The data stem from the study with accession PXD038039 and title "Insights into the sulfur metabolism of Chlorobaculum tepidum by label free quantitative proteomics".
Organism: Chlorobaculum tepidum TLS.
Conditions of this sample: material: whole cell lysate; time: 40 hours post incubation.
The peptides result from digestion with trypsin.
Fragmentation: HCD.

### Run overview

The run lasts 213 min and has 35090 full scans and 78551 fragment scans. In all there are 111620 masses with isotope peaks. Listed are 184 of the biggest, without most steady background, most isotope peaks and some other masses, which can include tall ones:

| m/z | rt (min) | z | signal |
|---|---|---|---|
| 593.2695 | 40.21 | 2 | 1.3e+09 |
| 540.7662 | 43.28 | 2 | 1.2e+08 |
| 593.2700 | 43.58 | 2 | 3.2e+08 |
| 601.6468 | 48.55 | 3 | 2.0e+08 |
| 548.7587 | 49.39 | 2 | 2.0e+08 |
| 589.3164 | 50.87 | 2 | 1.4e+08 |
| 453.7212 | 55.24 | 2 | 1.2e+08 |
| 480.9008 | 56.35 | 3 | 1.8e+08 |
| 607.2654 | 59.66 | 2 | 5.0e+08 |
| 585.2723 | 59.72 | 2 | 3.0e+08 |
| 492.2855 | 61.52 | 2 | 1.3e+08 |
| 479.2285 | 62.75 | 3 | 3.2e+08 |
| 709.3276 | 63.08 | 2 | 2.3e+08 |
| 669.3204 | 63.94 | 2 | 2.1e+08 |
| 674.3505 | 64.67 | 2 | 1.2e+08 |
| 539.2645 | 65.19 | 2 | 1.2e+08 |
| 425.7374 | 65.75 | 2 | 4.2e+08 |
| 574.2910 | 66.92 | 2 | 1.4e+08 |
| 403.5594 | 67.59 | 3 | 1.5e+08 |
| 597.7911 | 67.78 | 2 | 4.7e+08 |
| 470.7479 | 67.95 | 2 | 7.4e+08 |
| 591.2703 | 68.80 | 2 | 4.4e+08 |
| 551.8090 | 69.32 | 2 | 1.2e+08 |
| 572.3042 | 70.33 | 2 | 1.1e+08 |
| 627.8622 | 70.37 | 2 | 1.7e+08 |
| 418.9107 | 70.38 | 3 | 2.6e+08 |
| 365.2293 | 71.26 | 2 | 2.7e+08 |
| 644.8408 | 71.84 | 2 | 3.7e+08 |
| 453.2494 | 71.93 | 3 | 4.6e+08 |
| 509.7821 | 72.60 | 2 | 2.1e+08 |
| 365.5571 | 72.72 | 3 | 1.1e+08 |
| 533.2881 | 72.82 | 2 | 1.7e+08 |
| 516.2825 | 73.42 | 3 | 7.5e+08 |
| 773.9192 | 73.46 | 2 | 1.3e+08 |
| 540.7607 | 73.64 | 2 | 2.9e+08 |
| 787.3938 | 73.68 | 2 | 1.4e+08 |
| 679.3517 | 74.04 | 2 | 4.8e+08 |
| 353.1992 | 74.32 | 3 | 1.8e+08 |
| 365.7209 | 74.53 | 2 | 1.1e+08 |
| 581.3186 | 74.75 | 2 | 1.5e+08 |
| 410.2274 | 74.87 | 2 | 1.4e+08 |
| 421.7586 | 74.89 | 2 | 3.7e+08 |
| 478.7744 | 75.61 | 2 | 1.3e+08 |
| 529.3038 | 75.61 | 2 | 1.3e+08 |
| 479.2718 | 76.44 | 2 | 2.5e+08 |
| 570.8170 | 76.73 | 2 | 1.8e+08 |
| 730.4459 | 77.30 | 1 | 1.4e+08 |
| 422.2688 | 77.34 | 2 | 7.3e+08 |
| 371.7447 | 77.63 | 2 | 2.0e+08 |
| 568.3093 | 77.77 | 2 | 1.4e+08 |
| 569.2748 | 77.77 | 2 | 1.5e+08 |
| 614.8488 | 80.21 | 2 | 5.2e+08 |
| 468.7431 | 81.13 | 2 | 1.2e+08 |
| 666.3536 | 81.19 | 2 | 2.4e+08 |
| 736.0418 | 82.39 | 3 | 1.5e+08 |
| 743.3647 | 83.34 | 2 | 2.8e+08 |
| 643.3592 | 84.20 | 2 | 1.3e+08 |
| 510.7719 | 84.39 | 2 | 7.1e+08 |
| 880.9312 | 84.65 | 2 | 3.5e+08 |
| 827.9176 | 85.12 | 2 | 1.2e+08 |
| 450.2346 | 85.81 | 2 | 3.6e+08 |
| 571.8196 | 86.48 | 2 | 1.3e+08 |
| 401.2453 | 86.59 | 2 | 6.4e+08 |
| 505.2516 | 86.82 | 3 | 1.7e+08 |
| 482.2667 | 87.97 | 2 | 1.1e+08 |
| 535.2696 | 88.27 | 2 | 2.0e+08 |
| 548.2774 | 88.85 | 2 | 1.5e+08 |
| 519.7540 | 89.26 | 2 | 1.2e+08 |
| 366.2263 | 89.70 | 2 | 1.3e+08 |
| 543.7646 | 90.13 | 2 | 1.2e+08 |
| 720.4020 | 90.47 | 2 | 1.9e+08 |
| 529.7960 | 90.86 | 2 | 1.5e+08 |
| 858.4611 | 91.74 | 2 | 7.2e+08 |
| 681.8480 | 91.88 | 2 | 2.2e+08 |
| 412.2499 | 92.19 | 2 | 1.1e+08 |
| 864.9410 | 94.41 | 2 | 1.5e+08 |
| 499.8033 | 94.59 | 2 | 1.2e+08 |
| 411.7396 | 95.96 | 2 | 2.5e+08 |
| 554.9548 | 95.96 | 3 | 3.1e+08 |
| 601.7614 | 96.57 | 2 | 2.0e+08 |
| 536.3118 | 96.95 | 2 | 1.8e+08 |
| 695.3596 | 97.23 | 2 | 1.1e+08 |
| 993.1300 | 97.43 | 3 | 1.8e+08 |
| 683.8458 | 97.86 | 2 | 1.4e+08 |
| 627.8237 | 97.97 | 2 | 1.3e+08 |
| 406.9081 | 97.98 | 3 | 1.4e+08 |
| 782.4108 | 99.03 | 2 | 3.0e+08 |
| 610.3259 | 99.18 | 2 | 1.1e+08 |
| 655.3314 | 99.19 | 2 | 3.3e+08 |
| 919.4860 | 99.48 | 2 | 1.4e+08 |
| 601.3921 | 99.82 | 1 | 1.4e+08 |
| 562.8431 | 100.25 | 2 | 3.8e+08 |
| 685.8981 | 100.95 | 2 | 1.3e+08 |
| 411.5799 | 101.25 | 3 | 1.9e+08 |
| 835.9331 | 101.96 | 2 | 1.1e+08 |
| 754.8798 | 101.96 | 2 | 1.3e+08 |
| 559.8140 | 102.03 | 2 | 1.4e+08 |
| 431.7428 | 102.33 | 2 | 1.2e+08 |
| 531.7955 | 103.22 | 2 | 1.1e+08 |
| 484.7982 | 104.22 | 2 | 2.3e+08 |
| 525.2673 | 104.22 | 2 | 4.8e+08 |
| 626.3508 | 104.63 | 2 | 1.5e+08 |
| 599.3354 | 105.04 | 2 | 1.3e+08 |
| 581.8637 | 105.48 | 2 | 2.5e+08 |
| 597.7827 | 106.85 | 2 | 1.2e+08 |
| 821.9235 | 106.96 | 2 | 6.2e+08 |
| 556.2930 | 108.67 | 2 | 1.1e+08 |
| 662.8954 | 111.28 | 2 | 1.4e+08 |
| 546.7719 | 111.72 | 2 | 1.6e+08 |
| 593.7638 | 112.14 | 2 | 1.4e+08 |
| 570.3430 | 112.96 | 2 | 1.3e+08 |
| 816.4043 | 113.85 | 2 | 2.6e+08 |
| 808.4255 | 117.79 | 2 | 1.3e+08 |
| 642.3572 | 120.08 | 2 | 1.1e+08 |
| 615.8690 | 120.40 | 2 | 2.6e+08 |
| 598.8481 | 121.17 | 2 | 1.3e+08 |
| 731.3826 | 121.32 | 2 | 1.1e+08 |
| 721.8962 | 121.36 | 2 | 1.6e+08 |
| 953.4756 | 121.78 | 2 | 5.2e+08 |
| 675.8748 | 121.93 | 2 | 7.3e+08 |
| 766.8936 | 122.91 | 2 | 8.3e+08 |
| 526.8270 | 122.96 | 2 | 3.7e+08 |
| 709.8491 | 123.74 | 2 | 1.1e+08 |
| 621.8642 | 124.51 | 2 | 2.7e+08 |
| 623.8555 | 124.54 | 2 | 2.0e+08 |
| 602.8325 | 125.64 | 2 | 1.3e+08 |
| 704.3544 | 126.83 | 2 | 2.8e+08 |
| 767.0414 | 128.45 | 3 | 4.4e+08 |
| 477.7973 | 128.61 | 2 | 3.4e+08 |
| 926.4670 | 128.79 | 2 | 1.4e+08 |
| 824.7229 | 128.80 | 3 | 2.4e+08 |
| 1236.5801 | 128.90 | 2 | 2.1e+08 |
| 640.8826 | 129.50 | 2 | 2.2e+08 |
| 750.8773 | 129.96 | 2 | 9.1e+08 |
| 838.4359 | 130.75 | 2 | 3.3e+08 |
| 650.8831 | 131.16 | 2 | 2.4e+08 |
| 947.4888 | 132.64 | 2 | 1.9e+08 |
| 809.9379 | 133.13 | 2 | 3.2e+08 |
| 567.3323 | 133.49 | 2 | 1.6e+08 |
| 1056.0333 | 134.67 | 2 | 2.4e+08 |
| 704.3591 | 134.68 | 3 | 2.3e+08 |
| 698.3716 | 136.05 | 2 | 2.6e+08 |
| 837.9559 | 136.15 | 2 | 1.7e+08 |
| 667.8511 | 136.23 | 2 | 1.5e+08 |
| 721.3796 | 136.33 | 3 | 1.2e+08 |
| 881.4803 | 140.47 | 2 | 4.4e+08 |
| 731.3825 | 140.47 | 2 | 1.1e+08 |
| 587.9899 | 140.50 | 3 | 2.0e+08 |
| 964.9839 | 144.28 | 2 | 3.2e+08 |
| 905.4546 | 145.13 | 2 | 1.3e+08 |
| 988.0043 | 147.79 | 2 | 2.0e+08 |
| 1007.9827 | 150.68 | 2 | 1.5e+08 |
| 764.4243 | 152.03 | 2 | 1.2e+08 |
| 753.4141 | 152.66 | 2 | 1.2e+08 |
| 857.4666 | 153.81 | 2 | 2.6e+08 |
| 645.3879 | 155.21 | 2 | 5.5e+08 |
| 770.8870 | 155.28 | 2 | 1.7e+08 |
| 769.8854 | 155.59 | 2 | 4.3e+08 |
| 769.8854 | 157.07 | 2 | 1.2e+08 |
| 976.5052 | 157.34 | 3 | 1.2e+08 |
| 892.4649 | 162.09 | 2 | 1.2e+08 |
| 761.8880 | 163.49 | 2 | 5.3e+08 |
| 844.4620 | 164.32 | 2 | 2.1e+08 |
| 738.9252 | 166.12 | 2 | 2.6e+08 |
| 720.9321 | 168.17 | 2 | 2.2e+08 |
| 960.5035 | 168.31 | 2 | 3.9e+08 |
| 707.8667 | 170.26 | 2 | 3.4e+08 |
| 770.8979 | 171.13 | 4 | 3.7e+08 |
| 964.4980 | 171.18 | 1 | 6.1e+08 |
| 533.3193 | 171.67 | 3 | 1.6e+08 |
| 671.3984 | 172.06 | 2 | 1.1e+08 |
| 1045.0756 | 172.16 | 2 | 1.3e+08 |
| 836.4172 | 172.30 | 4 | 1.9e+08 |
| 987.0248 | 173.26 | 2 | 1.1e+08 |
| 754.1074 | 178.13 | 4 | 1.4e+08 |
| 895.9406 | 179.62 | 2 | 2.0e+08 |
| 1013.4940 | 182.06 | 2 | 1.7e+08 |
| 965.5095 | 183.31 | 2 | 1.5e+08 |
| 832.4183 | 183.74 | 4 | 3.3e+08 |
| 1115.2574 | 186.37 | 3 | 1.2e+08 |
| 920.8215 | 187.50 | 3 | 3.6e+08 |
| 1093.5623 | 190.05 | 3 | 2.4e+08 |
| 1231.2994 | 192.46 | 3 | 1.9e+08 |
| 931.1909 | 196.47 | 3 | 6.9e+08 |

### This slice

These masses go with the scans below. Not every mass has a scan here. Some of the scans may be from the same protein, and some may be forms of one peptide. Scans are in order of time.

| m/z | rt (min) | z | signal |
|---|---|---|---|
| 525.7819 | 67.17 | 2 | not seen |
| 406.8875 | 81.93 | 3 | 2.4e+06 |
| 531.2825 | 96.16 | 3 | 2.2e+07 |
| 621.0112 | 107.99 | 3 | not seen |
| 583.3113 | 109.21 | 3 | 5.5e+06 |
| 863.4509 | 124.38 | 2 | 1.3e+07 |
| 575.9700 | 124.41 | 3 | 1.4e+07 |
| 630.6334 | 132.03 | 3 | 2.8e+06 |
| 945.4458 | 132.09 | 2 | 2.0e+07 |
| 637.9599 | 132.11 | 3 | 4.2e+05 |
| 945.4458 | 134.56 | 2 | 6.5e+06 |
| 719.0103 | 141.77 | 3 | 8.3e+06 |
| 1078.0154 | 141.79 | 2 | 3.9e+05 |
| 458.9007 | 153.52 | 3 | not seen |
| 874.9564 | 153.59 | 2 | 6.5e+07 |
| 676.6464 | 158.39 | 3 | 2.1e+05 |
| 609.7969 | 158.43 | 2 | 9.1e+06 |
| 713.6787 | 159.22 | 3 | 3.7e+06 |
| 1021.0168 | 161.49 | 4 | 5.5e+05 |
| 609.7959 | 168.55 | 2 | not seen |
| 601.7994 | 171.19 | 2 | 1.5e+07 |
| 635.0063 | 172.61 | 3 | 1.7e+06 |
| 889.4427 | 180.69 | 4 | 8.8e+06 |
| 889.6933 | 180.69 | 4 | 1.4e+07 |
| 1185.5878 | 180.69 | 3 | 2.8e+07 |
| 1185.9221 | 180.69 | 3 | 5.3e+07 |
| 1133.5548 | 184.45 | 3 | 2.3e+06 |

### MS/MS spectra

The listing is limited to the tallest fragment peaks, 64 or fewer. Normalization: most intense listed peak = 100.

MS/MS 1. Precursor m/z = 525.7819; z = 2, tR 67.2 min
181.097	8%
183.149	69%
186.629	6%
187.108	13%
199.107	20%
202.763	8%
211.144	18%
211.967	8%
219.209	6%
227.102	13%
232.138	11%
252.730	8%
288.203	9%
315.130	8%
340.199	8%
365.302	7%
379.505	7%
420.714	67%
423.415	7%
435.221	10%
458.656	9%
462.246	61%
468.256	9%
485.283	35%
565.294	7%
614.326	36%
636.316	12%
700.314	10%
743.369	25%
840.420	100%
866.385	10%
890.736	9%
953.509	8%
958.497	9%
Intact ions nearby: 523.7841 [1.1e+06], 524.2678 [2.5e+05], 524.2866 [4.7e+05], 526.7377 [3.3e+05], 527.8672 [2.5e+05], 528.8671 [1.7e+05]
Proposed peptide: PLPEEPNVR
Confidence: 0.99
Other contenders: -
From: Serine protease (CT1447, Q8KCH4)
Peak identities:
a2 183.149
PE-CO internal 199.107
b2 211.144
PE internal 227.102
y7 2+ 420.714
y4-NH3 468.256
y4 485.283
y5 614.326
y6 743.369
y7 840.420
y8 953.509

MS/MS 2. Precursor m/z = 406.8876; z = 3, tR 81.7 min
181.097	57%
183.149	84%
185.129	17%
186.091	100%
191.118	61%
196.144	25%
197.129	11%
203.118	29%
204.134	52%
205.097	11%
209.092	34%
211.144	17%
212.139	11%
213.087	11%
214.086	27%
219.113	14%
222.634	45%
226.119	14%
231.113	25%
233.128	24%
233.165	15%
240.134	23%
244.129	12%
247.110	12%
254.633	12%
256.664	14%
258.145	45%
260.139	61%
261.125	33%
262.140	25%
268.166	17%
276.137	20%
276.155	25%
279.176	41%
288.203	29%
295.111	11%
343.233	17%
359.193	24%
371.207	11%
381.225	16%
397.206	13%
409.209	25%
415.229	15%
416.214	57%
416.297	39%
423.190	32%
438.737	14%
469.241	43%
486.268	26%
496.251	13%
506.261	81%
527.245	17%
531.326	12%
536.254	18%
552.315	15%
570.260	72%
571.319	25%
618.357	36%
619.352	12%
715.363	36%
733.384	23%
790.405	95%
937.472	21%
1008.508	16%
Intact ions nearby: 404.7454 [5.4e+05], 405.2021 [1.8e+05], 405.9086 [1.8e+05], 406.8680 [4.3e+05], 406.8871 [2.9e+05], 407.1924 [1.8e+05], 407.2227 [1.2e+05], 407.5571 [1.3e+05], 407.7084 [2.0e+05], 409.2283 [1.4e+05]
Proposed peptide: PIAFGDSDKLR
Confidence: 0.99
Other contenders: -
From: Serine protease (CT1447, Q8KCH4)
Peak identities:
a2 183.149
b2 211.144
AFG internal 276.137
y2 288.203
y3 416.297
y8 2+ 469.241
b5 486.268
y9-NH3 2+ 496.251
y4 531.326
y5 618.357
y6 733.384
y7 790.405
y8 937.472
y9 1008.508

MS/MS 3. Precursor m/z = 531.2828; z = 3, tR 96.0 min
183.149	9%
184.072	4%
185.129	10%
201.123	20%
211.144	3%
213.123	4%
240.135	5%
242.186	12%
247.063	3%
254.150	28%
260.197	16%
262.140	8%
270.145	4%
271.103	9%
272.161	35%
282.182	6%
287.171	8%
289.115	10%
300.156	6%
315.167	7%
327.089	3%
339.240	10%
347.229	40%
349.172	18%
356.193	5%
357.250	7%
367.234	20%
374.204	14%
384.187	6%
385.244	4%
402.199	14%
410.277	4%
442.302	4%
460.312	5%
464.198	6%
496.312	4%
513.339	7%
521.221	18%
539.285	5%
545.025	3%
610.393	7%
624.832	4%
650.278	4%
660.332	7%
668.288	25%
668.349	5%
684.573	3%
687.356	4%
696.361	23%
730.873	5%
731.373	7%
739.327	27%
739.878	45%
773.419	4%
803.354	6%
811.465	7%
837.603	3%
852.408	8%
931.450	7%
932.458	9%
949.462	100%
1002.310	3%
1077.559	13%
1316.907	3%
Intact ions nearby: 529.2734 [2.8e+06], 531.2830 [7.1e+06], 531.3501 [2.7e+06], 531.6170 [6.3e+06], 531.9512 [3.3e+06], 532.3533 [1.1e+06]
Proposed peptide: ISGSGLKPIAFGDSDK
Confidence: 0.99
Other contenders: -
From: Serine protease (CT1447, Q8KCH4)
Peak identities:
PI-CO internal 183.149
IA internal 185.129
b2 201.123
PI internal 211.144
b3-H2O 240.135
LK internal 242.186
y2 262.140
PIA internal 282.182
SGSG internal 289.115
GSGL internal 315.167
LKP internal 339.240
y3 349.172
a5 374.204
b5-H2O 384.187
b5 402.199
KPIA internal 410.277
y4 464.198
y5 521.221
y10 2+ 539.285
y6-H2O 650.278
y6 668.288
y14-H2O 2+ 687.356
y14 2+ 696.361
y15-H2O 2+ 730.873
y15-H2O 2+ isotope 731.373
y7 739.327
y15 2+ 739.878
y8 852.408
y9-H2O 931.450
y9 949.462
y10 1077.559

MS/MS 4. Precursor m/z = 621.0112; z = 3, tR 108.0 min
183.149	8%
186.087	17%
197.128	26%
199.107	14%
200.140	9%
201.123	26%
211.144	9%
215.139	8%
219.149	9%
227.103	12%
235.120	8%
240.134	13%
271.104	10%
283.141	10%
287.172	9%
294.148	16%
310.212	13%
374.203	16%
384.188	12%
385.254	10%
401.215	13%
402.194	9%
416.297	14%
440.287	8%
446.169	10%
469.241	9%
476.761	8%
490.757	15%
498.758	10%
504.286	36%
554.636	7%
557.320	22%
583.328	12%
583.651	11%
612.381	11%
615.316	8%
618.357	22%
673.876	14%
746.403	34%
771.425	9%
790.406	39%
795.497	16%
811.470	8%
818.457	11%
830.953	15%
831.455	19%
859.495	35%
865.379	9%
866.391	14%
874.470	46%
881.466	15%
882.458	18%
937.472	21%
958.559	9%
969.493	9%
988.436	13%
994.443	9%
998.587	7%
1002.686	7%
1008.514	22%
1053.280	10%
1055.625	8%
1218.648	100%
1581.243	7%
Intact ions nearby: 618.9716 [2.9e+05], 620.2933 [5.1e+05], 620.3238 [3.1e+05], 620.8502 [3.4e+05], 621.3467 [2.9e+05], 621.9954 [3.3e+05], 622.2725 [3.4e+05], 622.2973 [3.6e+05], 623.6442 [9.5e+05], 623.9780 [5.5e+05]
Compared with scan 3, the neutral mass is about 269.19 Da heavier. Recurring here: scan 3's b2 and b5. Moved by the same mass: scan 3's y3 to 618.357 (y5 here), y5 to 790.406 (y7 here), y6 to 937.472 (y8 here), y7 to 1008.514 (y9 here), y9 to 1218.648 (y11 here).
Proposed peptide: ISGSGLKPIAFGDSDKLR
Confidence: 0.99
Other contenders: -
From: Serine protease (CT1447, Q8KCH4)
Peak identities:
y3-NH3 2+ 200.140
b2 201.123
b3-H2O 240.134
a5 374.203
b5-H2O 384.188
b5 402.194
y3 416.297
y8 2+ 469.241
y5 618.357
y12 2+ 673.876
y7 790.406
y16 2+ 830.953
y16 2+ isotope 831.455
y17 2+ 874.470
y8 937.472
y9 1008.514
y11 1218.648
Probably co-isolated: ANPVLLEPIM[Oxidation]K [z=2] - b2 186.087, b3 283.141, y2 294.148, y4 504.286, y7 859.495, y8 958.559

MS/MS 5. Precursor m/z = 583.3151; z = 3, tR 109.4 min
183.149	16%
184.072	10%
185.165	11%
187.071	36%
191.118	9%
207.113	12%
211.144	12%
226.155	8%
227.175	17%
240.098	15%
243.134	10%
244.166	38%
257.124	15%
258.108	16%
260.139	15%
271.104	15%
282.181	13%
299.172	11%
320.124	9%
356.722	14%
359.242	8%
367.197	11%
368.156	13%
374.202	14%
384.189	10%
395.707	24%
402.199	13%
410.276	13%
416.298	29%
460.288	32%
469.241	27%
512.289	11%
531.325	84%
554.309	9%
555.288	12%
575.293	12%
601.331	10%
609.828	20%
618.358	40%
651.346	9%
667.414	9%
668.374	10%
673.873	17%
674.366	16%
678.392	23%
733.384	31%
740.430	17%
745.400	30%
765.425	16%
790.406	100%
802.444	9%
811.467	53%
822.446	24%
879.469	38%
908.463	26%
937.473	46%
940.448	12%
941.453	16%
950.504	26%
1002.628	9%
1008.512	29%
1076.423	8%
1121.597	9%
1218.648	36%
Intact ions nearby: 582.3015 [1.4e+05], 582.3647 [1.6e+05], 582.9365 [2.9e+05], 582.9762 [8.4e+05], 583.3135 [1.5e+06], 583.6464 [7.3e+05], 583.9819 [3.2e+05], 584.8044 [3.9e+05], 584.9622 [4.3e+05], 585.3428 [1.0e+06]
Relative to scan 4, the neutral mass is about 113.09 Da lighter. Shared peaks include that scan's y3, y5, y7, y8, y8 2+, y9, y11 and y12 2+.
Proposed peptide: SGSGLKPIAFGDSDKLR
Confidence: 0.99
Other contenders: -
From: Serine protease (CT1447, Q8KCH4)
Peak identities:
PI-CO internal 183.149
PI internal 211.144
KP internal 226.155
b4-H2O 271.104
PIA internal 282.181
FGD internal 320.124
y6 2+ 367.197
a5 374.202
b5-H2O 384.189
y7 2+ 395.707
b5 402.199
KPIA internal 410.276
y3 416.298
y8 2+ 469.241
y4 531.325
y16 3+ 554.309
y5-NH3 601.331
y11 2+ 609.828
y5 618.358
y12 2+ 673.873
y6 733.384
b8 740.430
y7 790.406
y15 2+ 802.444
b9 811.467
y16-NH3 2+ 822.446
y8 937.473
y9 1008.512
y10 1121.597
y11 1218.648

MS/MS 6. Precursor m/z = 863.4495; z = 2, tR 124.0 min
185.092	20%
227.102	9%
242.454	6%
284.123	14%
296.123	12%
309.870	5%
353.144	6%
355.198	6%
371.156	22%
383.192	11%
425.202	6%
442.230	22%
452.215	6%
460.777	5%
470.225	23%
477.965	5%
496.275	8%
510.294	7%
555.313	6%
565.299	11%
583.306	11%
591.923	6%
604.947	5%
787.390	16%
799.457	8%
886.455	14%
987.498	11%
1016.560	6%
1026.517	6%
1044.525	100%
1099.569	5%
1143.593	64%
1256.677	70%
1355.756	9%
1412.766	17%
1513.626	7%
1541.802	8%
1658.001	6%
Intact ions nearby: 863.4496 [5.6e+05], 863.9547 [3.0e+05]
Proposed peptide: SPEGVLVGTVMQGGPAAR
Confidence: 0.99
Other contenders: -
From: Serine protease (CT1447, Q8KCH4)
Peak identities:
b2 185.092
PE internal 227.102
PEG internal 284.123
b3-H2O 296.123
b4-H2O 353.144
b4 371.156
PEGV internal 383.192
a5 442.230
b5-H2O 452.215
b5 470.225
PEGVL internal 496.275
a6 555.313
b6-H2O 565.299
b6 583.306
y8 787.390
y9 886.455
y10 987.498
y11-H2O 1026.517
y11 1044.525
y12 1143.593
y13 1256.677
y14 1355.756
y15 1412.766
y16 1541.802

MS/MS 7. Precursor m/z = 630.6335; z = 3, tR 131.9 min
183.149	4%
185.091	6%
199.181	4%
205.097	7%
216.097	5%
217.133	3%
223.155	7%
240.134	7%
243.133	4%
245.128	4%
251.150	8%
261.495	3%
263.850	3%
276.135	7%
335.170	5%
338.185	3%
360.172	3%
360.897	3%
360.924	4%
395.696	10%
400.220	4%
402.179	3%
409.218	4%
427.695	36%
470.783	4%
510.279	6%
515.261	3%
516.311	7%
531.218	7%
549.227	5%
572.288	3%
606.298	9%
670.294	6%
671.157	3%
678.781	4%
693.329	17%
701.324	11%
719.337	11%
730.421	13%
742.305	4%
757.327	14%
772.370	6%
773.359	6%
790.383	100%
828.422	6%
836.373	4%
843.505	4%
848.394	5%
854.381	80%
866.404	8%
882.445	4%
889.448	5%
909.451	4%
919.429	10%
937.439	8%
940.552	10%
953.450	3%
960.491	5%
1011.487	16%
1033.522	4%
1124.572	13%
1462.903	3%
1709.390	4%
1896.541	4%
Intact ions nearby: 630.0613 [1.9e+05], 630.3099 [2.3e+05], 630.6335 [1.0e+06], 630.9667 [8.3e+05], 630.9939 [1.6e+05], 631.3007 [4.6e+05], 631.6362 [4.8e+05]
Proposed peptide: TGGFEGIGFAVPSNM[Oxidation]AYR
Confidence: 0.99
Other contenders: -
From: Serine protease (CT1447, Q8KCH4)
Peak identities:
b3 216.097
GFA internal 276.135
y2 338.185
y7-CH4SO 2+ 395.696
y3 409.218
y7 2+ 427.695
b6-H2O 531.218
b6 549.227
y5-CH4SO 606.298
y5 670.294
y6-CH4SO 693.329
b8-H2O 701.324
b8 719.337
y6 757.327
y7-CH4SO 790.383
y7-H2O 836.373
b9-H2O 848.394
y7 854.381
b9 866.404
y8-CH4SO 889.448
a10 909.451
b10-H2O 919.429
b10 937.439
y8 953.450
y9-CH4SO 960.491

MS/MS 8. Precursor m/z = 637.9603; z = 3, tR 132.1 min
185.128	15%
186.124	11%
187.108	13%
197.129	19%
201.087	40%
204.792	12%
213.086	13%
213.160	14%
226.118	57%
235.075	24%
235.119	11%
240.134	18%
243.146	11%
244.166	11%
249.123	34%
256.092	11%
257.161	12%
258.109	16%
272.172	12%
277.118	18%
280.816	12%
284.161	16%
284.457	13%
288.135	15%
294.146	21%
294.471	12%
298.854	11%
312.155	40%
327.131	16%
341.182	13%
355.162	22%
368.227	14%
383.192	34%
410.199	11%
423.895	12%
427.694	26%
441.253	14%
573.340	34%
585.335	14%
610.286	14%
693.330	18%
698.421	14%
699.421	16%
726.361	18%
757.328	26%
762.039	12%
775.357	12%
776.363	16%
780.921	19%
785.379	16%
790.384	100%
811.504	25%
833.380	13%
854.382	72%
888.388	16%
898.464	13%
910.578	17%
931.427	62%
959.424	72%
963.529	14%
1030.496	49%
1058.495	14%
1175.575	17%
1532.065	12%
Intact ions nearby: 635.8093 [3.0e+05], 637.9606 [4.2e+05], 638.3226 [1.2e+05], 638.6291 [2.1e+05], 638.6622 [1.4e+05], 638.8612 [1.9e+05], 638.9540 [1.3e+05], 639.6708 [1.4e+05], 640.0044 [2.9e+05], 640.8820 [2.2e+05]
Proposed peptide: TGGFEGIGFAVPSNM[Oxidation]AYR, carrying a sodium ion in place of a proton (+21.982 Da) at an undetermined site
Confidence: 0.40
Other contenders: other (prob. 0.60)
From: Serine protease (CT1447, Q8KCH4), if the peptide is right
Peak identities:
y7 2+ 427.694
y6-CH4SO 693.330
y6 757.328
y14 2+ 775.357
y7-CH4SO 790.384
y7 854.382
b9 888.388
a10 931.427
b10 959.424
a11 1030.496
b11 1058.495

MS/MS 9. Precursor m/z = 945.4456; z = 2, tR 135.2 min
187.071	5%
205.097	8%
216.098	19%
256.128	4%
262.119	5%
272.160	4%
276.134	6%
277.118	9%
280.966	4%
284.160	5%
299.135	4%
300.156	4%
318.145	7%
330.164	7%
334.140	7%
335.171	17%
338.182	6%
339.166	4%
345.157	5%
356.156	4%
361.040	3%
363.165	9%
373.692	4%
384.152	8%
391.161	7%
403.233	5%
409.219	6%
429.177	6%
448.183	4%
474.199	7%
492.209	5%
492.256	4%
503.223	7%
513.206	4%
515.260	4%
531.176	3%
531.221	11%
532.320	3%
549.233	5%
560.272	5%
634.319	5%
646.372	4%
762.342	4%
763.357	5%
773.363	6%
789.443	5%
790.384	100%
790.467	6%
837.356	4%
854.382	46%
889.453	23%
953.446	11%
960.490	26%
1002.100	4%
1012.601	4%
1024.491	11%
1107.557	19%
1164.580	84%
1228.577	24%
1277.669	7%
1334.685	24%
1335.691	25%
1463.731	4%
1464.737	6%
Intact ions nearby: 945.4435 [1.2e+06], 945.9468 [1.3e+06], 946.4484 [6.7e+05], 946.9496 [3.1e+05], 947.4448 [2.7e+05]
The same neutral mass as scan 7, at another charge, but 3 min later. The peaks in common include that scan's b3, b6, y2, y3, y7 and y8.
Proposed peptide: TGGFEGIGFAVPSNM[Oxidation]AYR
Confidence: 0.99
Other contenders: -
From: Serine protease (CT1447, Q8KCH4)
Peak identities:
b3 216.098
GGF internal 262.119
GFA internal 276.134
VPS internal 284.160
PSN internal 299.135
EGI internal 300.156
GFE internal 334.140
a4 335.171
y2 338.182
b4-H2O 345.157
b4 363.165
GGFE internal 391.161
y3 409.219
b5-H2O 474.199
b5 492.209
y4-CH4SO 492.256
b6-H2O 531.221
b6 549.233
y7-CH4SO 790.384
y7-NH3 837.356
y7 854.382
y8-CH4SO 889.453
y8 953.446
y9-CH4SO 960.490
y9 1024.491
y10-CH4SO 1107.557
y11-CH4SO 1164.580
y11 1228.577
y12-CH4SO 1277.669
y13-CH4SO 1334.685
y13-CH4SO isotope 1335.691
y14-CH4SO 1463.731
y14-CH4SO isotope 1464.737

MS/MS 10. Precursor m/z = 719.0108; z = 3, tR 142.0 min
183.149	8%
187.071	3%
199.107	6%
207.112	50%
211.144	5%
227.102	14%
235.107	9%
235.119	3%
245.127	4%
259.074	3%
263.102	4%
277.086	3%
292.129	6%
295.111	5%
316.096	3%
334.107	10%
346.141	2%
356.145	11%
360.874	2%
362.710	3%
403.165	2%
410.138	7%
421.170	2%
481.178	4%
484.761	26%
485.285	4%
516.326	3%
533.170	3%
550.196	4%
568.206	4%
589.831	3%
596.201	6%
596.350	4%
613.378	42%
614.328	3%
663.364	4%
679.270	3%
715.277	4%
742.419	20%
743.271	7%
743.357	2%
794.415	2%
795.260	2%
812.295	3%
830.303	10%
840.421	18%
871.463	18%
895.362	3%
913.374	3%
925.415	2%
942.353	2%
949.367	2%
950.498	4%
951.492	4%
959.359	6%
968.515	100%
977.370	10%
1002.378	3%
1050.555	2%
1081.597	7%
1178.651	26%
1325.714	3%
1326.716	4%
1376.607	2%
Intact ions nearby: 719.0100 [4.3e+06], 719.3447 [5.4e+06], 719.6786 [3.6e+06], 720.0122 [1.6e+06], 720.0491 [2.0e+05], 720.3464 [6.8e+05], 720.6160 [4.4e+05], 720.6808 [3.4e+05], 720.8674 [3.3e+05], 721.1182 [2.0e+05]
Proposed peptide: SFGEM[Oxidation]FDFPLPEEPNVRK
Confidence: 0.99
Other contenders: -
From: Serine protease (CT1447, Q8KCH4)
Peak identities:
PL-CO internal 183.149
GE internal 187.071
PE-CO internal 199.107
a2 207.112
PL internal 211.144
PE internal 227.102
b2 235.107
FP internal 245.127
EM[Oxidation]-H2O internal 259.074
FD internal 263.102
EM[Oxidation] internal 277.086
b3 292.129
M[Oxidation]F internal 295.111
GEM[Oxidation]-H2O internal 316.096
GEM[Oxidation] internal 334.107
PEE internal 356.145
y6-H2O 2+ 362.710
b4-H2O 403.165
M[Oxidation]FD internal 410.138
b4 421.170
FGEM[Oxidation] internal 481.178
y8 2+ 484.761
y4 516.326
b5-H2O 550.196
b5 568.206
y10 2+ 589.831
y5-NH3 596.350
y5 613.378
y11 2+ 663.364
b6 715.277
y6 742.419
y13 2+ 794.415
b7-H2O 812.295
b7 830.303
y7 871.463
b8-CH4SO 913.374
y8-H2O 950.498
y8-NH3 951.492
b8-H2O 959.359
y8 968.515
b8 977.370
y9 1081.597
y10 1178.651
y11 1325.714
y11 isotope 1326.716

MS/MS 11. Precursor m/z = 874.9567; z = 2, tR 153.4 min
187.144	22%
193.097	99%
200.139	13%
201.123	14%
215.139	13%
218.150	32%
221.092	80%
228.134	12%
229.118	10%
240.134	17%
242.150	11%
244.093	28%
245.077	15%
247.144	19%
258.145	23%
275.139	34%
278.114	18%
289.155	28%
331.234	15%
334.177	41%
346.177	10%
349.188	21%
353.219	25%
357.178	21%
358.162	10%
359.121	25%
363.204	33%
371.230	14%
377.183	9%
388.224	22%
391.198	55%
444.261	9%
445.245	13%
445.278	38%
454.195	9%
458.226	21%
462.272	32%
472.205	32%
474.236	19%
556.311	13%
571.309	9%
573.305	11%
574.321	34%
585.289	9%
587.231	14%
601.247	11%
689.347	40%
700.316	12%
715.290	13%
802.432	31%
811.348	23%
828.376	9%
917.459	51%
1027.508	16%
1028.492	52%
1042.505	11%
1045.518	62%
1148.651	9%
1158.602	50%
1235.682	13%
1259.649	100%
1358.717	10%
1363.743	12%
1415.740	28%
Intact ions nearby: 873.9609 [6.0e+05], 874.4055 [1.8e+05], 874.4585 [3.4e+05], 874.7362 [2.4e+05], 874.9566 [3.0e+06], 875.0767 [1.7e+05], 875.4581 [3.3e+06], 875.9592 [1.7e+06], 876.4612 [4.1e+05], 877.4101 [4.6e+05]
Proposed peptide: GYLGVTIQDIDENIAK
Confidence: 0.99
Other contenders: -
From: Serine protease (CT1447, Q8KCH4)
Peak identities:
TI-CO internal 187.144
a2 193.097
y2-H2O 200.139
y2-NH3 201.123
TI internal 215.139
y2 218.150
b2 221.092
NI internal 228.134
DI internal 229.118
GVT-H2O internal 240.134
IQ internal 242.150
QD internal 244.093
DE internal 245.077
GVT internal 258.145
y3 331.234
b3 334.177
IQD internal 357.178
IDE internal 358.162
DEN internal 359.121
a4 363.204
LGVT internal 371.230
b4 391.198
y4 445.278
TIQD internal 458.226
QDID internal 472.205
y5-H2O 556.311
b6-H2O 573.305
y5 574.321
y6 689.347
y7 802.432
y8 917.459
y9-H2O 1027.508
y9-NH3 1028.492
y9 1045.518
y10 1158.602
y11 1259.649
y12 1358.717
y13 1415.740

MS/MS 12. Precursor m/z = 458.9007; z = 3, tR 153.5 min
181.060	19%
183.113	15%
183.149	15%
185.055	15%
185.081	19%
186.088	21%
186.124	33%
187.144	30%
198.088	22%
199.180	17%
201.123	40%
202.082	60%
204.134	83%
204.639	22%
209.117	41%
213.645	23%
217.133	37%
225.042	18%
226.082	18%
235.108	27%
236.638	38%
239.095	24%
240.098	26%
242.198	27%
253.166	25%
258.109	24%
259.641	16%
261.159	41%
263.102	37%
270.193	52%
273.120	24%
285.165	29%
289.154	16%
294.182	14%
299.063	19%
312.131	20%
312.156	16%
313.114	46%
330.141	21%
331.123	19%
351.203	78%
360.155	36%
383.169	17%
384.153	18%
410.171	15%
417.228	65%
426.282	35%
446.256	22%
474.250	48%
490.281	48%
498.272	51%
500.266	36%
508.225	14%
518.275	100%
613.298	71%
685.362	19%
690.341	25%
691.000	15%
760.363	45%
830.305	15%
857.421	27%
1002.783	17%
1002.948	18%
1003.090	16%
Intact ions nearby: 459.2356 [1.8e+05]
Proposed peptide: RIM[Oxidation]TPFDFFGK
Confidence: 0.99
Other contenders: -
From: Serine protease (CT1447, Q8KCH4)
Peak identities:
y2-H2O 186.124
y2 204.134
b3 2+ 209.117
a2 242.198
b2-NH3 253.166
b4 2+ 259.641
b2 270.193
y3 351.203
PFD internal 360.155
FDF internal 410.171
b3 417.228
a4 490.281
y4 498.272
b4-H2O 500.266
b4 518.275
y5 613.298
y6 760.363
y7 857.421

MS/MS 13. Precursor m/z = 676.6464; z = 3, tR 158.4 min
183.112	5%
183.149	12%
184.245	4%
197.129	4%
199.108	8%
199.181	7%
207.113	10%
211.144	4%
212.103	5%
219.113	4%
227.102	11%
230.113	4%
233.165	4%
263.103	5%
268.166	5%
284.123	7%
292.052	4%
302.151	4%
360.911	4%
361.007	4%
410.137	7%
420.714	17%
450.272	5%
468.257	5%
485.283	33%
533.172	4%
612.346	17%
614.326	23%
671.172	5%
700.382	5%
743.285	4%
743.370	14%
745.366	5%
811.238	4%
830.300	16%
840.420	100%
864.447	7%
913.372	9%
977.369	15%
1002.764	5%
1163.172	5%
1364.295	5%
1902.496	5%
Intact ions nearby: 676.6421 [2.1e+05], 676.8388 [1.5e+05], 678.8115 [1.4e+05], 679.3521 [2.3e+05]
Proposed peptide: SFGEM[Oxidation]FDFPLPEEPNVR isolated at M+1
Confidence: 0.90
Other contenders: -
From: Serine protease (CT1447, Q8KCH4)
Peak identities:
PL-CO internal 183.149
PE-CO internal 199.108
a2 207.113
PL internal 211.144
PN internal 212.103
PE internal 227.102
FD internal 263.103
M[Oxidation]FD internal 410.137
y7 2+ 420.714
y4-NH3 468.257
y4 485.283
y5 614.326
y6 743.370
b7 830.300
y7 840.420
b8-CH4SO 913.372
b8 977.369

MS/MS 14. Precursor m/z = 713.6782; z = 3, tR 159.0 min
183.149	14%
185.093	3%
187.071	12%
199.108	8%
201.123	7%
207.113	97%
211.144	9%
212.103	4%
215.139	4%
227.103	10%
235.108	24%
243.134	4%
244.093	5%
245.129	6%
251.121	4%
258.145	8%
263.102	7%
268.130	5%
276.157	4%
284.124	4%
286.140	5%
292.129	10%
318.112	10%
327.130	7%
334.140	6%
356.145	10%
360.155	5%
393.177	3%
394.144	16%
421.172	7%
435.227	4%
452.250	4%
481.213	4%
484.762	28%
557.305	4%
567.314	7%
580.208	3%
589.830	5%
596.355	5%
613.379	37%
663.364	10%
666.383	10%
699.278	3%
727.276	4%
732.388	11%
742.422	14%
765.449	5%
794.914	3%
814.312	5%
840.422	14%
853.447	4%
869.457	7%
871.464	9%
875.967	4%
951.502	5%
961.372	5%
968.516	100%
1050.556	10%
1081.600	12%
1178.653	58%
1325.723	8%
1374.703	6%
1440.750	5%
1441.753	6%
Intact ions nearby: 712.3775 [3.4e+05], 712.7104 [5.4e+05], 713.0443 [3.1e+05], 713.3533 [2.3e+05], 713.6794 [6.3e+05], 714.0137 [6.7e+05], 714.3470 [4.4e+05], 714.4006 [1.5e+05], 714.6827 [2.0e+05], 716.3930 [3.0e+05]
Compared with scan 10, this peptide measures about 16.00 Da lighter. The peaks in common include scan 10's y7, y8, y8 2+, y9, y10, y10 2+, y11 and y11 2+. Moved by the same mass: that scan's b6 to 699.278, b7 to 814.312, b8 to 961.372.
Proposed peptide: SFGEMFDFPLPEEPNVRK
Confidence: 0.99
Other contenders: -
From: Serine protease (CT1447, Q8KCH4)
Peak identities:
PL-CO internal 183.149
GE internal 187.071
PE-CO internal 199.108
a2 207.113
PL internal 211.144
PN internal 212.103
PE internal 227.103
b2 235.108
FP internal 245.129
FD internal 263.102
b3 292.129
GEM internal 318.112
FGE internal 334.140
PEE internal 356.145
DFP internal 360.155
a4 393.177
MFD internal 394.144
b4 421.172
y8 2+ 484.762
y10 2+ 589.830
y5-NH3 596.355
y5 613.379
y11 2+ 663.364
b6 699.278
y6 742.422
b7 814.312
y7-H2O 853.447
y7 871.464
b8 961.372
y8 968.516
y9 1081.600
y10 1178.653
y11 1325.723
y12 1440.750
y12 isotope 1441.753

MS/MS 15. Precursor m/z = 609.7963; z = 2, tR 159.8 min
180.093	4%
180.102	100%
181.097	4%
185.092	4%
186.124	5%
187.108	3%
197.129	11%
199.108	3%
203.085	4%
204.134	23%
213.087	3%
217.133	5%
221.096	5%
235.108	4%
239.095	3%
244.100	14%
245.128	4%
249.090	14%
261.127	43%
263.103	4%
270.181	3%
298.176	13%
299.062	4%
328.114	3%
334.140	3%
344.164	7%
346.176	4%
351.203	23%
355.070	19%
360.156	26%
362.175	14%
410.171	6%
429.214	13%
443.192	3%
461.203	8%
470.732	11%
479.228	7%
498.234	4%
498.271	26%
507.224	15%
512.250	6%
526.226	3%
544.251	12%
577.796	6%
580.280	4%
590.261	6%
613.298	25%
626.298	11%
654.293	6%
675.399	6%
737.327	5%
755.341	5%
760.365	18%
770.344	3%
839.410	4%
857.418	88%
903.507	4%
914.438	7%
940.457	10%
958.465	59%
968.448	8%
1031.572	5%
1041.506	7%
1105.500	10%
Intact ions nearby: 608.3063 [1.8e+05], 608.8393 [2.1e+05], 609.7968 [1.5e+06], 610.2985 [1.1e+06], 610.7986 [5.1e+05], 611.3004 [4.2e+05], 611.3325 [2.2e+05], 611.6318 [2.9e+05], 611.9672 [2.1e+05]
Against scan 12, this peptide measures about 156.10 Da lighter. Recurring here: scan 12's y2, y3, y4, y5, y6 and y7. Moved by the same mass: scan 12's b3 to 261.127 (b2 here), b4 to 362.175 (b3 here).
Proposed peptide: IM[Oxidation]TPFDFFGK
Confidence: 0.99
Other contenders: -
From: Serine protease (CT1447, Q8KCH4)
Peak identities:
TP-H2O internal 181.097
y2-H2O 186.124
y2-NH3 187.108
b2-CH4SO 197.129
TP internal 199.108
y2 204.134
PF-CO internal 217.133
M[Oxidation]T-CO internal 221.096
FD-CO internal 235.108
PF internal 245.128
M[Oxidation]T internal 249.090
b2 261.127
FD internal 263.103
b3-CH4SO 298.176
b3-H2O 344.164
TPF internal 346.176
y3 351.203
PFD internal 360.156
b3 362.175
FDF internal 410.171
y7 2+ 429.214
TPFD internal 461.203
y8-H2O 2+ 470.732
y4 498.271
PFDF internal 507.224
y9-H2O 2+ 544.251
precursor-CH4SO 2+ 577.796
y5 613.298
PFDFF internal 654.293
y6 760.365
y7-H2O 839.410
y7 857.418
y8-H2O 940.457
y8 958.465
y9-CH4SO 1041.506
y9 1105.500

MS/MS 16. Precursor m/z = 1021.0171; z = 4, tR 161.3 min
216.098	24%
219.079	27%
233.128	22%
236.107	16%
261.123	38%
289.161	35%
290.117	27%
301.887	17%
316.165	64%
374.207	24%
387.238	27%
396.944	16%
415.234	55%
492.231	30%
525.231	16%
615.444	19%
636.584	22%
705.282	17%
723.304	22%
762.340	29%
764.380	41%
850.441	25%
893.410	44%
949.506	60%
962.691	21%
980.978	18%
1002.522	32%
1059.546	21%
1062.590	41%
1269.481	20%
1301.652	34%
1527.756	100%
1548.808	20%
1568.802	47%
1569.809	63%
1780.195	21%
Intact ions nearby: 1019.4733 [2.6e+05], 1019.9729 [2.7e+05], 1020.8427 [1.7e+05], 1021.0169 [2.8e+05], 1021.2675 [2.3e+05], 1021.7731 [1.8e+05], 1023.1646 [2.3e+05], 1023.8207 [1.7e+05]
Proposed peptide: EVIHGLGSGVIVSQDGYILTNNHVIDQAGSIAVMTSDNR isolated at M+1
Confidence: 0.55
Other contenders: other (prob. 0.45)
From: Serine protease (CT1447, Q8KCH4), if the peptide is right
Peak identities:
AGS internal 216.098
y2 289.161
IAVM internal 415.234
y6 723.304
b9 850.441
y8 893.410
b10 949.506
b11 1062.590
b16 1548.808

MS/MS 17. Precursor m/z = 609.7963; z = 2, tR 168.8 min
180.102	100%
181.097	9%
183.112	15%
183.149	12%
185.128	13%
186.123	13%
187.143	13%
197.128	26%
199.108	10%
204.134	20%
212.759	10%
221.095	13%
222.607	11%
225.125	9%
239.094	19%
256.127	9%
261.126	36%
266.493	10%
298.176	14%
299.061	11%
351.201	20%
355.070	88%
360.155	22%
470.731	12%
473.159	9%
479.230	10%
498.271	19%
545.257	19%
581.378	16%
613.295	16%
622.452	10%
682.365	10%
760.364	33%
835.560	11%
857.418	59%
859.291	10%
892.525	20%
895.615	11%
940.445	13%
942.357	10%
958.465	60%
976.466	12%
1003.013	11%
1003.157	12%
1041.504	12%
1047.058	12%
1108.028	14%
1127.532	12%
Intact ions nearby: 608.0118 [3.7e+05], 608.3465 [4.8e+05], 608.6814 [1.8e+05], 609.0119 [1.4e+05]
The same precursor as scan 15, but 9 min later. Recurring here: scan 15's b2, y2, y3, y4, y5, y6, y7 and y8.
Proposed peptide: IM[Oxidation]TPFDFFGK
Confidence: 0.99
Other contenders: -
From: Serine protease (CT1447, Q8KCH4)
Peak identities:
y2-H2O 186.123
b2-CH4SO 197.128
y2 204.134
b2 261.126
b3-CH4SO 298.176
y3 351.201
PFD internal 360.155
y8-H2O 2+ 470.731
y4 498.271
y5 613.295
y6 760.364
y7 857.418
y8 958.465
y9-CH4SO 1041.504

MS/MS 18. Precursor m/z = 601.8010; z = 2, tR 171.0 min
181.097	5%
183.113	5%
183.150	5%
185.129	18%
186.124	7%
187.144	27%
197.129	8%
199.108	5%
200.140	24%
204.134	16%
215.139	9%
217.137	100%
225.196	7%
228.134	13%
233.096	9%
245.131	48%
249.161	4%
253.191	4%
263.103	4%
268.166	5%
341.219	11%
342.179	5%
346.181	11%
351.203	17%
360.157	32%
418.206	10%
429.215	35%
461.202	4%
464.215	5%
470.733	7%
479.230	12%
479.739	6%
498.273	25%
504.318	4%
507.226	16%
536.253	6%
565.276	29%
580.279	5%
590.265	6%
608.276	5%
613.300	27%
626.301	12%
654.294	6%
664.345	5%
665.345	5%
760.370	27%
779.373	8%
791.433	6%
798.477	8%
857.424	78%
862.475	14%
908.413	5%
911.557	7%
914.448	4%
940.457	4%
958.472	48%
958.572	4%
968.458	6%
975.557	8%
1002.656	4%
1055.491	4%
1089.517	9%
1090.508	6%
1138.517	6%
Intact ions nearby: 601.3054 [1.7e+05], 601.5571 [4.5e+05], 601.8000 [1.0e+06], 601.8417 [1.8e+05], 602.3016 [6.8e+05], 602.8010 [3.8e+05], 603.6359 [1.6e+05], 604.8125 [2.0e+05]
Relative to scan 15, this peptide measures about 15.99 Da lighter. Shared peaks include that scan's y2, y3, y4, y5, y6, y7, y7 2+ and y8. Moved by the same mass: scan 15's b2 to 245.131, b3 to 346.181, y9 to 1089.517.
Proposed peptide: IMTPFDFFGK
Confidence: 0.99
Other contenders: -
From: Serine protease (CT1447, Q8KCH4)
Peak identities:
TP-H2O internal 181.097
y2-H2O 186.124
TP internal 199.108
y2 204.134
a2 217.137
MT internal 233.096
b2 245.131
FD internal 263.103
b3 346.181
y3 351.203
PFD internal 360.157
y7 2+ 429.215
TPFD internal 461.202
y8-H2O 2+ 470.733
y8 2+ 479.739
y4 498.273
PFDF internal 507.226
y9-H2O 2+ 536.253
y5 613.300
PFDFF internal 654.294
y6 760.370
y7 857.424
y8-H2O 940.457
y8 958.472
y9 1089.517
Probably co-isolated: ALTLYGKDPLKM[Oxidation]FEDVFNER [z=4] - b2 185.129, y3 418.206, y4 565.276, y5 664.345, y6 779.373, b8 862.475, y7 908.413

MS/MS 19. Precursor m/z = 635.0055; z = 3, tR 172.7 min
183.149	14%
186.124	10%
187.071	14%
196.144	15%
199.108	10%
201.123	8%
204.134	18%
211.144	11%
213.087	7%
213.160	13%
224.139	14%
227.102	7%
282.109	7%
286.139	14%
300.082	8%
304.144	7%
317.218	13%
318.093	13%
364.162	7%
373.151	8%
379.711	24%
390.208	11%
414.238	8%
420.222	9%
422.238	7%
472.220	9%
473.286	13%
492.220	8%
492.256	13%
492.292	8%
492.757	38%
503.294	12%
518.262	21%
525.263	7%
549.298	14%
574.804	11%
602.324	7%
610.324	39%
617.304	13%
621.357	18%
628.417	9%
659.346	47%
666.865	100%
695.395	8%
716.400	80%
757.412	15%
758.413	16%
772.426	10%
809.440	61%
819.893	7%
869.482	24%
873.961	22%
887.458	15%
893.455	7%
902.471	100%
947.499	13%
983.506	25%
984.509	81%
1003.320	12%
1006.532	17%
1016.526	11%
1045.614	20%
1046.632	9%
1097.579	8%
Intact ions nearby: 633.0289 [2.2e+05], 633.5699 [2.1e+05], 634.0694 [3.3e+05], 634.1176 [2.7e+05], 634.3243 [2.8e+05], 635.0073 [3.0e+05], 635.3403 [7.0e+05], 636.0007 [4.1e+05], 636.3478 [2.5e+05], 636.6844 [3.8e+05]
Proposed peptide: unidentified

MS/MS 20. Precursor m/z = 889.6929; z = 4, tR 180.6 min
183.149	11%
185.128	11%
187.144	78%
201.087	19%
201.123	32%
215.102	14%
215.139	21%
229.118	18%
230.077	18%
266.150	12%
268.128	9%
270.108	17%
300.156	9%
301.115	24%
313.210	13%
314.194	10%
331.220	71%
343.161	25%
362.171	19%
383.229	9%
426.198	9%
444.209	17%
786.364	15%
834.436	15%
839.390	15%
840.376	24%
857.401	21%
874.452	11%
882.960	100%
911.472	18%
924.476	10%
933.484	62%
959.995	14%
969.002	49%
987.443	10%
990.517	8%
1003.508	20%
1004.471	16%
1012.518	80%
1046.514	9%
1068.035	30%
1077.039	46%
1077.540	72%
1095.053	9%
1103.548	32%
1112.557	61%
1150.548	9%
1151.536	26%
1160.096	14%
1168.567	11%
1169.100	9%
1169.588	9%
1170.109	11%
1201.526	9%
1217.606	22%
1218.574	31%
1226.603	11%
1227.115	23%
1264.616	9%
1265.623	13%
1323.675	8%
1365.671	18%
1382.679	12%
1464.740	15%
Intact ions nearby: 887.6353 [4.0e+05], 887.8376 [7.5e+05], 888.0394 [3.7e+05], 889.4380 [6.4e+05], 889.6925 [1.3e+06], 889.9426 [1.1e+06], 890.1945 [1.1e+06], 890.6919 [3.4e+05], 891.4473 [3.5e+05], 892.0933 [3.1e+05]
Proposed peptide: TLNDLNDAFVDIAESATPSVVTIYTETEVDRR isolated at M+1
Confidence: 0.99
Other contenders: -
From: Serine protease (CT1447, Q8KCH4)
Peak identities:
IA internal 185.128
a2 187.144
AE internal 201.087
VT internal 201.123
VD internal 215.102
b2 215.139
DL internal 229.118
ND internal 230.077
DIA internal 300.156
NDA internal 301.115
y2-H2O 313.210
y2-NH3 314.194
y2 331.220
LND internal 343.161
FVD internal 362.171
PSVV internal 383.229
b4-H2O 426.198
b4 444.209
b7 786.364
y14 2+ 834.436
b8-H2O 839.390
b8-NH3 840.376
b8 857.401
y15-NH3 2+ 874.452
y15 2+ 882.960
y16-H2O 2+ 924.476
y16 2+ 933.484
y17-H2O 2+ 959.995
y17 2+ 969.002
b9-NH3 987.443
y18-H2O 2+ 1003.508
b9 1004.471
y18 2+ 1012.518
y19-H2O 2+ 1068.035
y19 2+ 1077.039
y19 2+ isotope 1077.540
b10 1103.548
y20 2+ 1112.557
y9-H2O 1150.548
y9-NH3 1151.536
y21-H2O 2+ 1160.096
y9 1168.567
y21 2+ 1169.100
b11-NH3 1201.526
y22-H2O 2+ 1217.606
b11 1218.574
y22 2+ 1226.603
y22 2+ isotope 1227.115
y10-NH3 1264.616
y10-NH3 isotope 1265.623
y11-NH3 1365.671
y11 1382.679
y12-NH3 1464.740

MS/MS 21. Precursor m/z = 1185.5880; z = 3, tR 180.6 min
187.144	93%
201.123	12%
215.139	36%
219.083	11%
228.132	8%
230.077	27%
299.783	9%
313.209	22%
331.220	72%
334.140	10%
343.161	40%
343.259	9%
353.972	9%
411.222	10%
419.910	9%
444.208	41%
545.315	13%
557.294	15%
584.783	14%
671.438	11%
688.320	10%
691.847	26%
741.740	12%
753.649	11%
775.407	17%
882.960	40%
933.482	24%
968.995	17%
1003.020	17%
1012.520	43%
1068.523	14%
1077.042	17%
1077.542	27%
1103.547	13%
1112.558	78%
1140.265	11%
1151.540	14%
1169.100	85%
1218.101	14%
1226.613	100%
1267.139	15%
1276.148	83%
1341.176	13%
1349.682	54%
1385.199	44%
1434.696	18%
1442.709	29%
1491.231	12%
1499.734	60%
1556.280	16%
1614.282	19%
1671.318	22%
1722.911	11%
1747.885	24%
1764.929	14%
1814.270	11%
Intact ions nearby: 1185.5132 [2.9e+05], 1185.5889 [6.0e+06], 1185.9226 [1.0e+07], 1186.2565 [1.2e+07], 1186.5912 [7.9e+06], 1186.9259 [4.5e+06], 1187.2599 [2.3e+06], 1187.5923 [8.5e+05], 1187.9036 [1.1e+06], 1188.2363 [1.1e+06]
Proposed peptide: TLNDLNDAFVDIAESATPSVVTIYTETEVDRR
Confidence: 0.99
Other contenders: -
From: Serine protease (CT1447, Q8KCH4)
Peak identities:
a2 187.144
VT internal 201.123
b2 215.139
LN internal 228.132
ND internal 230.077
y2-H2O 313.209
y2 331.220
DAF internal 334.140
LND internal 343.161
b4 444.208
y4 545.315
b5 557.294
y9 2+ 584.783
y11 2+ 691.847
y6 775.407
y15 2+ 882.960
y16 2+ 933.482
y17 2+ 968.995
y18 2+ 1012.520
y19-NH3 2+ 1068.523
y19 2+ 1077.042
y19 2+ isotope 1077.542
y20 2+ 1112.558
y9-NH3 1151.540
y21 2+ 1169.100
y22-NH3 2+ 1218.101
y22 2+ 1226.613
y23-H2O 2+ 1267.139
y23 2+ 1276.148
y24-NH3 2+ 1341.176
y24 2+ 1349.682
y25 2+ 1385.199
y26 2+ 1442.709
y27-NH3 2+ 1491.231
y27 2+ 1499.734
y28 2+ 1556.280
y15-NH3 1747.885

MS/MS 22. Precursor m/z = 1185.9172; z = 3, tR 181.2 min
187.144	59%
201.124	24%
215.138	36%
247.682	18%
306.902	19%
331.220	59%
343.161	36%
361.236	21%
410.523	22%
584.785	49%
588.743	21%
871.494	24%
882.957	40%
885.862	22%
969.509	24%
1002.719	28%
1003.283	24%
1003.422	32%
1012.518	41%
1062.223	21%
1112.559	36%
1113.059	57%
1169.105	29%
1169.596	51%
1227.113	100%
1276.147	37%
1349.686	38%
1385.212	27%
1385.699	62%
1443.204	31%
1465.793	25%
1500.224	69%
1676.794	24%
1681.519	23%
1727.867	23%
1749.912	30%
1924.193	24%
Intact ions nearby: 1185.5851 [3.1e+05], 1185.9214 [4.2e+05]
Proposed peptide: no confident match

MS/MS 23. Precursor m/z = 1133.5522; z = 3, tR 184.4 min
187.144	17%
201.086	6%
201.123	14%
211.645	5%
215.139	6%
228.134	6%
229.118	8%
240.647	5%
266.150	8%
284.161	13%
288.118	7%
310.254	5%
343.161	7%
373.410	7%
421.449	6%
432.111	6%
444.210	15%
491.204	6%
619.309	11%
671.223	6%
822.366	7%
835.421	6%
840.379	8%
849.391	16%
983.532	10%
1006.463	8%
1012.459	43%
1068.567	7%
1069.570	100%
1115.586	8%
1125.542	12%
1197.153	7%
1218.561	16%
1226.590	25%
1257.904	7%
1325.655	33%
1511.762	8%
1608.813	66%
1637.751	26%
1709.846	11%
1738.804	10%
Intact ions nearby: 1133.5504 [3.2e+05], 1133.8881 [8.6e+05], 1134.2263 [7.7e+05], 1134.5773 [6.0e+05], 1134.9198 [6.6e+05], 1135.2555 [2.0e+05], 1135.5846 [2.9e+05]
Relative to scan 21, the neutral mass is about 156.11 Da lighter. Recurring here: scan 21's b2 and b4. Shifted by that mass: that scan's y6 to 619.309 (y5 here).
Proposed peptide: TLNDLNDAFVDIAESATPSVVTIYTETEVDR
Confidence: 0.90
Other contenders: -
From: Serine protease (CT1447, Q8KCH4)
Peak identities:
a2 187.144
AE internal 201.086
VT internal 201.123
b2 215.139
LN internal 228.134
DL internal 229.118
PSV-H2O internal 266.150
PSV internal 284.161
AES internal 288.118
LND internal 343.161
b4 444.210
y5 619.309
b8-NH3 840.379
y7 849.391
y8 1012.459
y9 1125.542
b11 1218.561
y10 1226.590
y11 1325.655
y13 1511.762
y14 1608.813
y15 1709.846

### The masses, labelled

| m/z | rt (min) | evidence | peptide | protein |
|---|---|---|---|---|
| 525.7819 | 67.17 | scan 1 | PLPEEPNVR | Serine protease (Q8KCH4) |
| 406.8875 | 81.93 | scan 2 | PIAFGDSDKLR | Serine protease (Q8KCH4) |
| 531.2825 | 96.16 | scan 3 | ISGSGLKPIAFGDSDK | Serine protease (Q8KCH4) |
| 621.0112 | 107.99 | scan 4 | ISGSGLKPIAFGDSDKLR | Serine protease (Q8KCH4) |
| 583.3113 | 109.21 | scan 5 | SGSGLKPIAFGDSDKLR | Serine protease (Q8KCH4) |
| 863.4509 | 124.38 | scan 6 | SPEGVLVGTVMQGGPAAR | Serine protease (Q8KCH4) |
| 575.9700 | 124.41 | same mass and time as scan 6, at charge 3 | SPEGVLVGTVMQGGPAAR | Serine protease (Q8KCH4) |
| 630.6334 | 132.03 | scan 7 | TGGFEGIGFAVPSNM[Oxidation]AYR | Serine protease (Q8KCH4) |
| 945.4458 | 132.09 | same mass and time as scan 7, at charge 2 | TGGFEGIGFAVPSNM[Oxidation]AYR | Serine protease (Q8KCH4) |
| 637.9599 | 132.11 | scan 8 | TGGFEGIGFAVPSNM[Oxidation]AYR + a sodium ion in place of a proton (+21.982 Da) (site open) (only a guess) | Serine protease (Q8KCH4), if the peptide is right |
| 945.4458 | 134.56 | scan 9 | TGGFEGIGFAVPSNM[Oxidation]AYR | Serine protease (Q8KCH4) |
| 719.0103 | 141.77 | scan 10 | SFGEM[Oxidation]FDFPLPEEPNVRK | Serine protease (Q8KCH4) |
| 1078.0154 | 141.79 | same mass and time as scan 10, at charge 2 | SFGEM[Oxidation]FDFPLPEEPNVRK | Serine protease (Q8KCH4) |
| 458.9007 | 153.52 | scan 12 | RIM[Oxidation]TPFDFFGK | Serine protease (Q8KCH4) |
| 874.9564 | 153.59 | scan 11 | GYLGVTIQDIDENIAK | Serine protease (Q8KCH4) |
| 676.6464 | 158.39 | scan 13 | SFGEM[Oxidation]FDFPLPEEPNVR isolated at M+1 | Serine protease (Q8KCH4) |
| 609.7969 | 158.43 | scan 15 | IM[Oxidation]TPFDFFGK | Serine protease (Q8KCH4) |
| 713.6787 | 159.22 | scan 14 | SFGEMFDFPLPEEPNVRK | Serine protease (Q8KCH4) |
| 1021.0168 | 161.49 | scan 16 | EVIHGLGSGVIVSQDGYILTNNHVIDQAGSIAVMTSDNR isolated at M+1 (uncertain) | Serine protease (Q8KCH4), if the peptide is right |
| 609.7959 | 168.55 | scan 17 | IM[Oxidation]TPFDFFGK | Serine protease (Q8KCH4) |
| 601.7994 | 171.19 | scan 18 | IMTPFDFFGK | Serine protease (Q8KCH4) |
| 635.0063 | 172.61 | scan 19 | no label | - |
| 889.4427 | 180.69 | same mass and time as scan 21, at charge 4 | TLNDLNDAFVDIAESATPSVVTIYTETEVDRR | Serine protease (Q8KCH4) |
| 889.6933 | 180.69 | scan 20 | TLNDLNDAFVDIAESATPSVVTIYTETEVDRR isolated at M+1 | Serine protease (Q8KCH4) |
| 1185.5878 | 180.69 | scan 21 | TLNDLNDAFVDIAESATPSVVTIYTETEVDRR | Serine protease (Q8KCH4) |
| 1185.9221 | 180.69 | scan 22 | no label | - |
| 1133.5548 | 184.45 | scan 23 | TLNDLNDAFVDIAESATPSVVTIYTETEVDR | Serine protease (Q8KCH4) |

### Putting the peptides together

- Scans 1, 2, 3, 4, 5, 6, 7, 9, 10, 11, 12, 13, 14, 15, 17, 18, 20, 21 and 23: 14 peptides of Serine protease (CT1447, Q8KCH4). These scans cover residues 62-121, 180-197, 272-289, 303-318 and 324-341 of its 505 residues. Scans 8 and 16 may belong here too.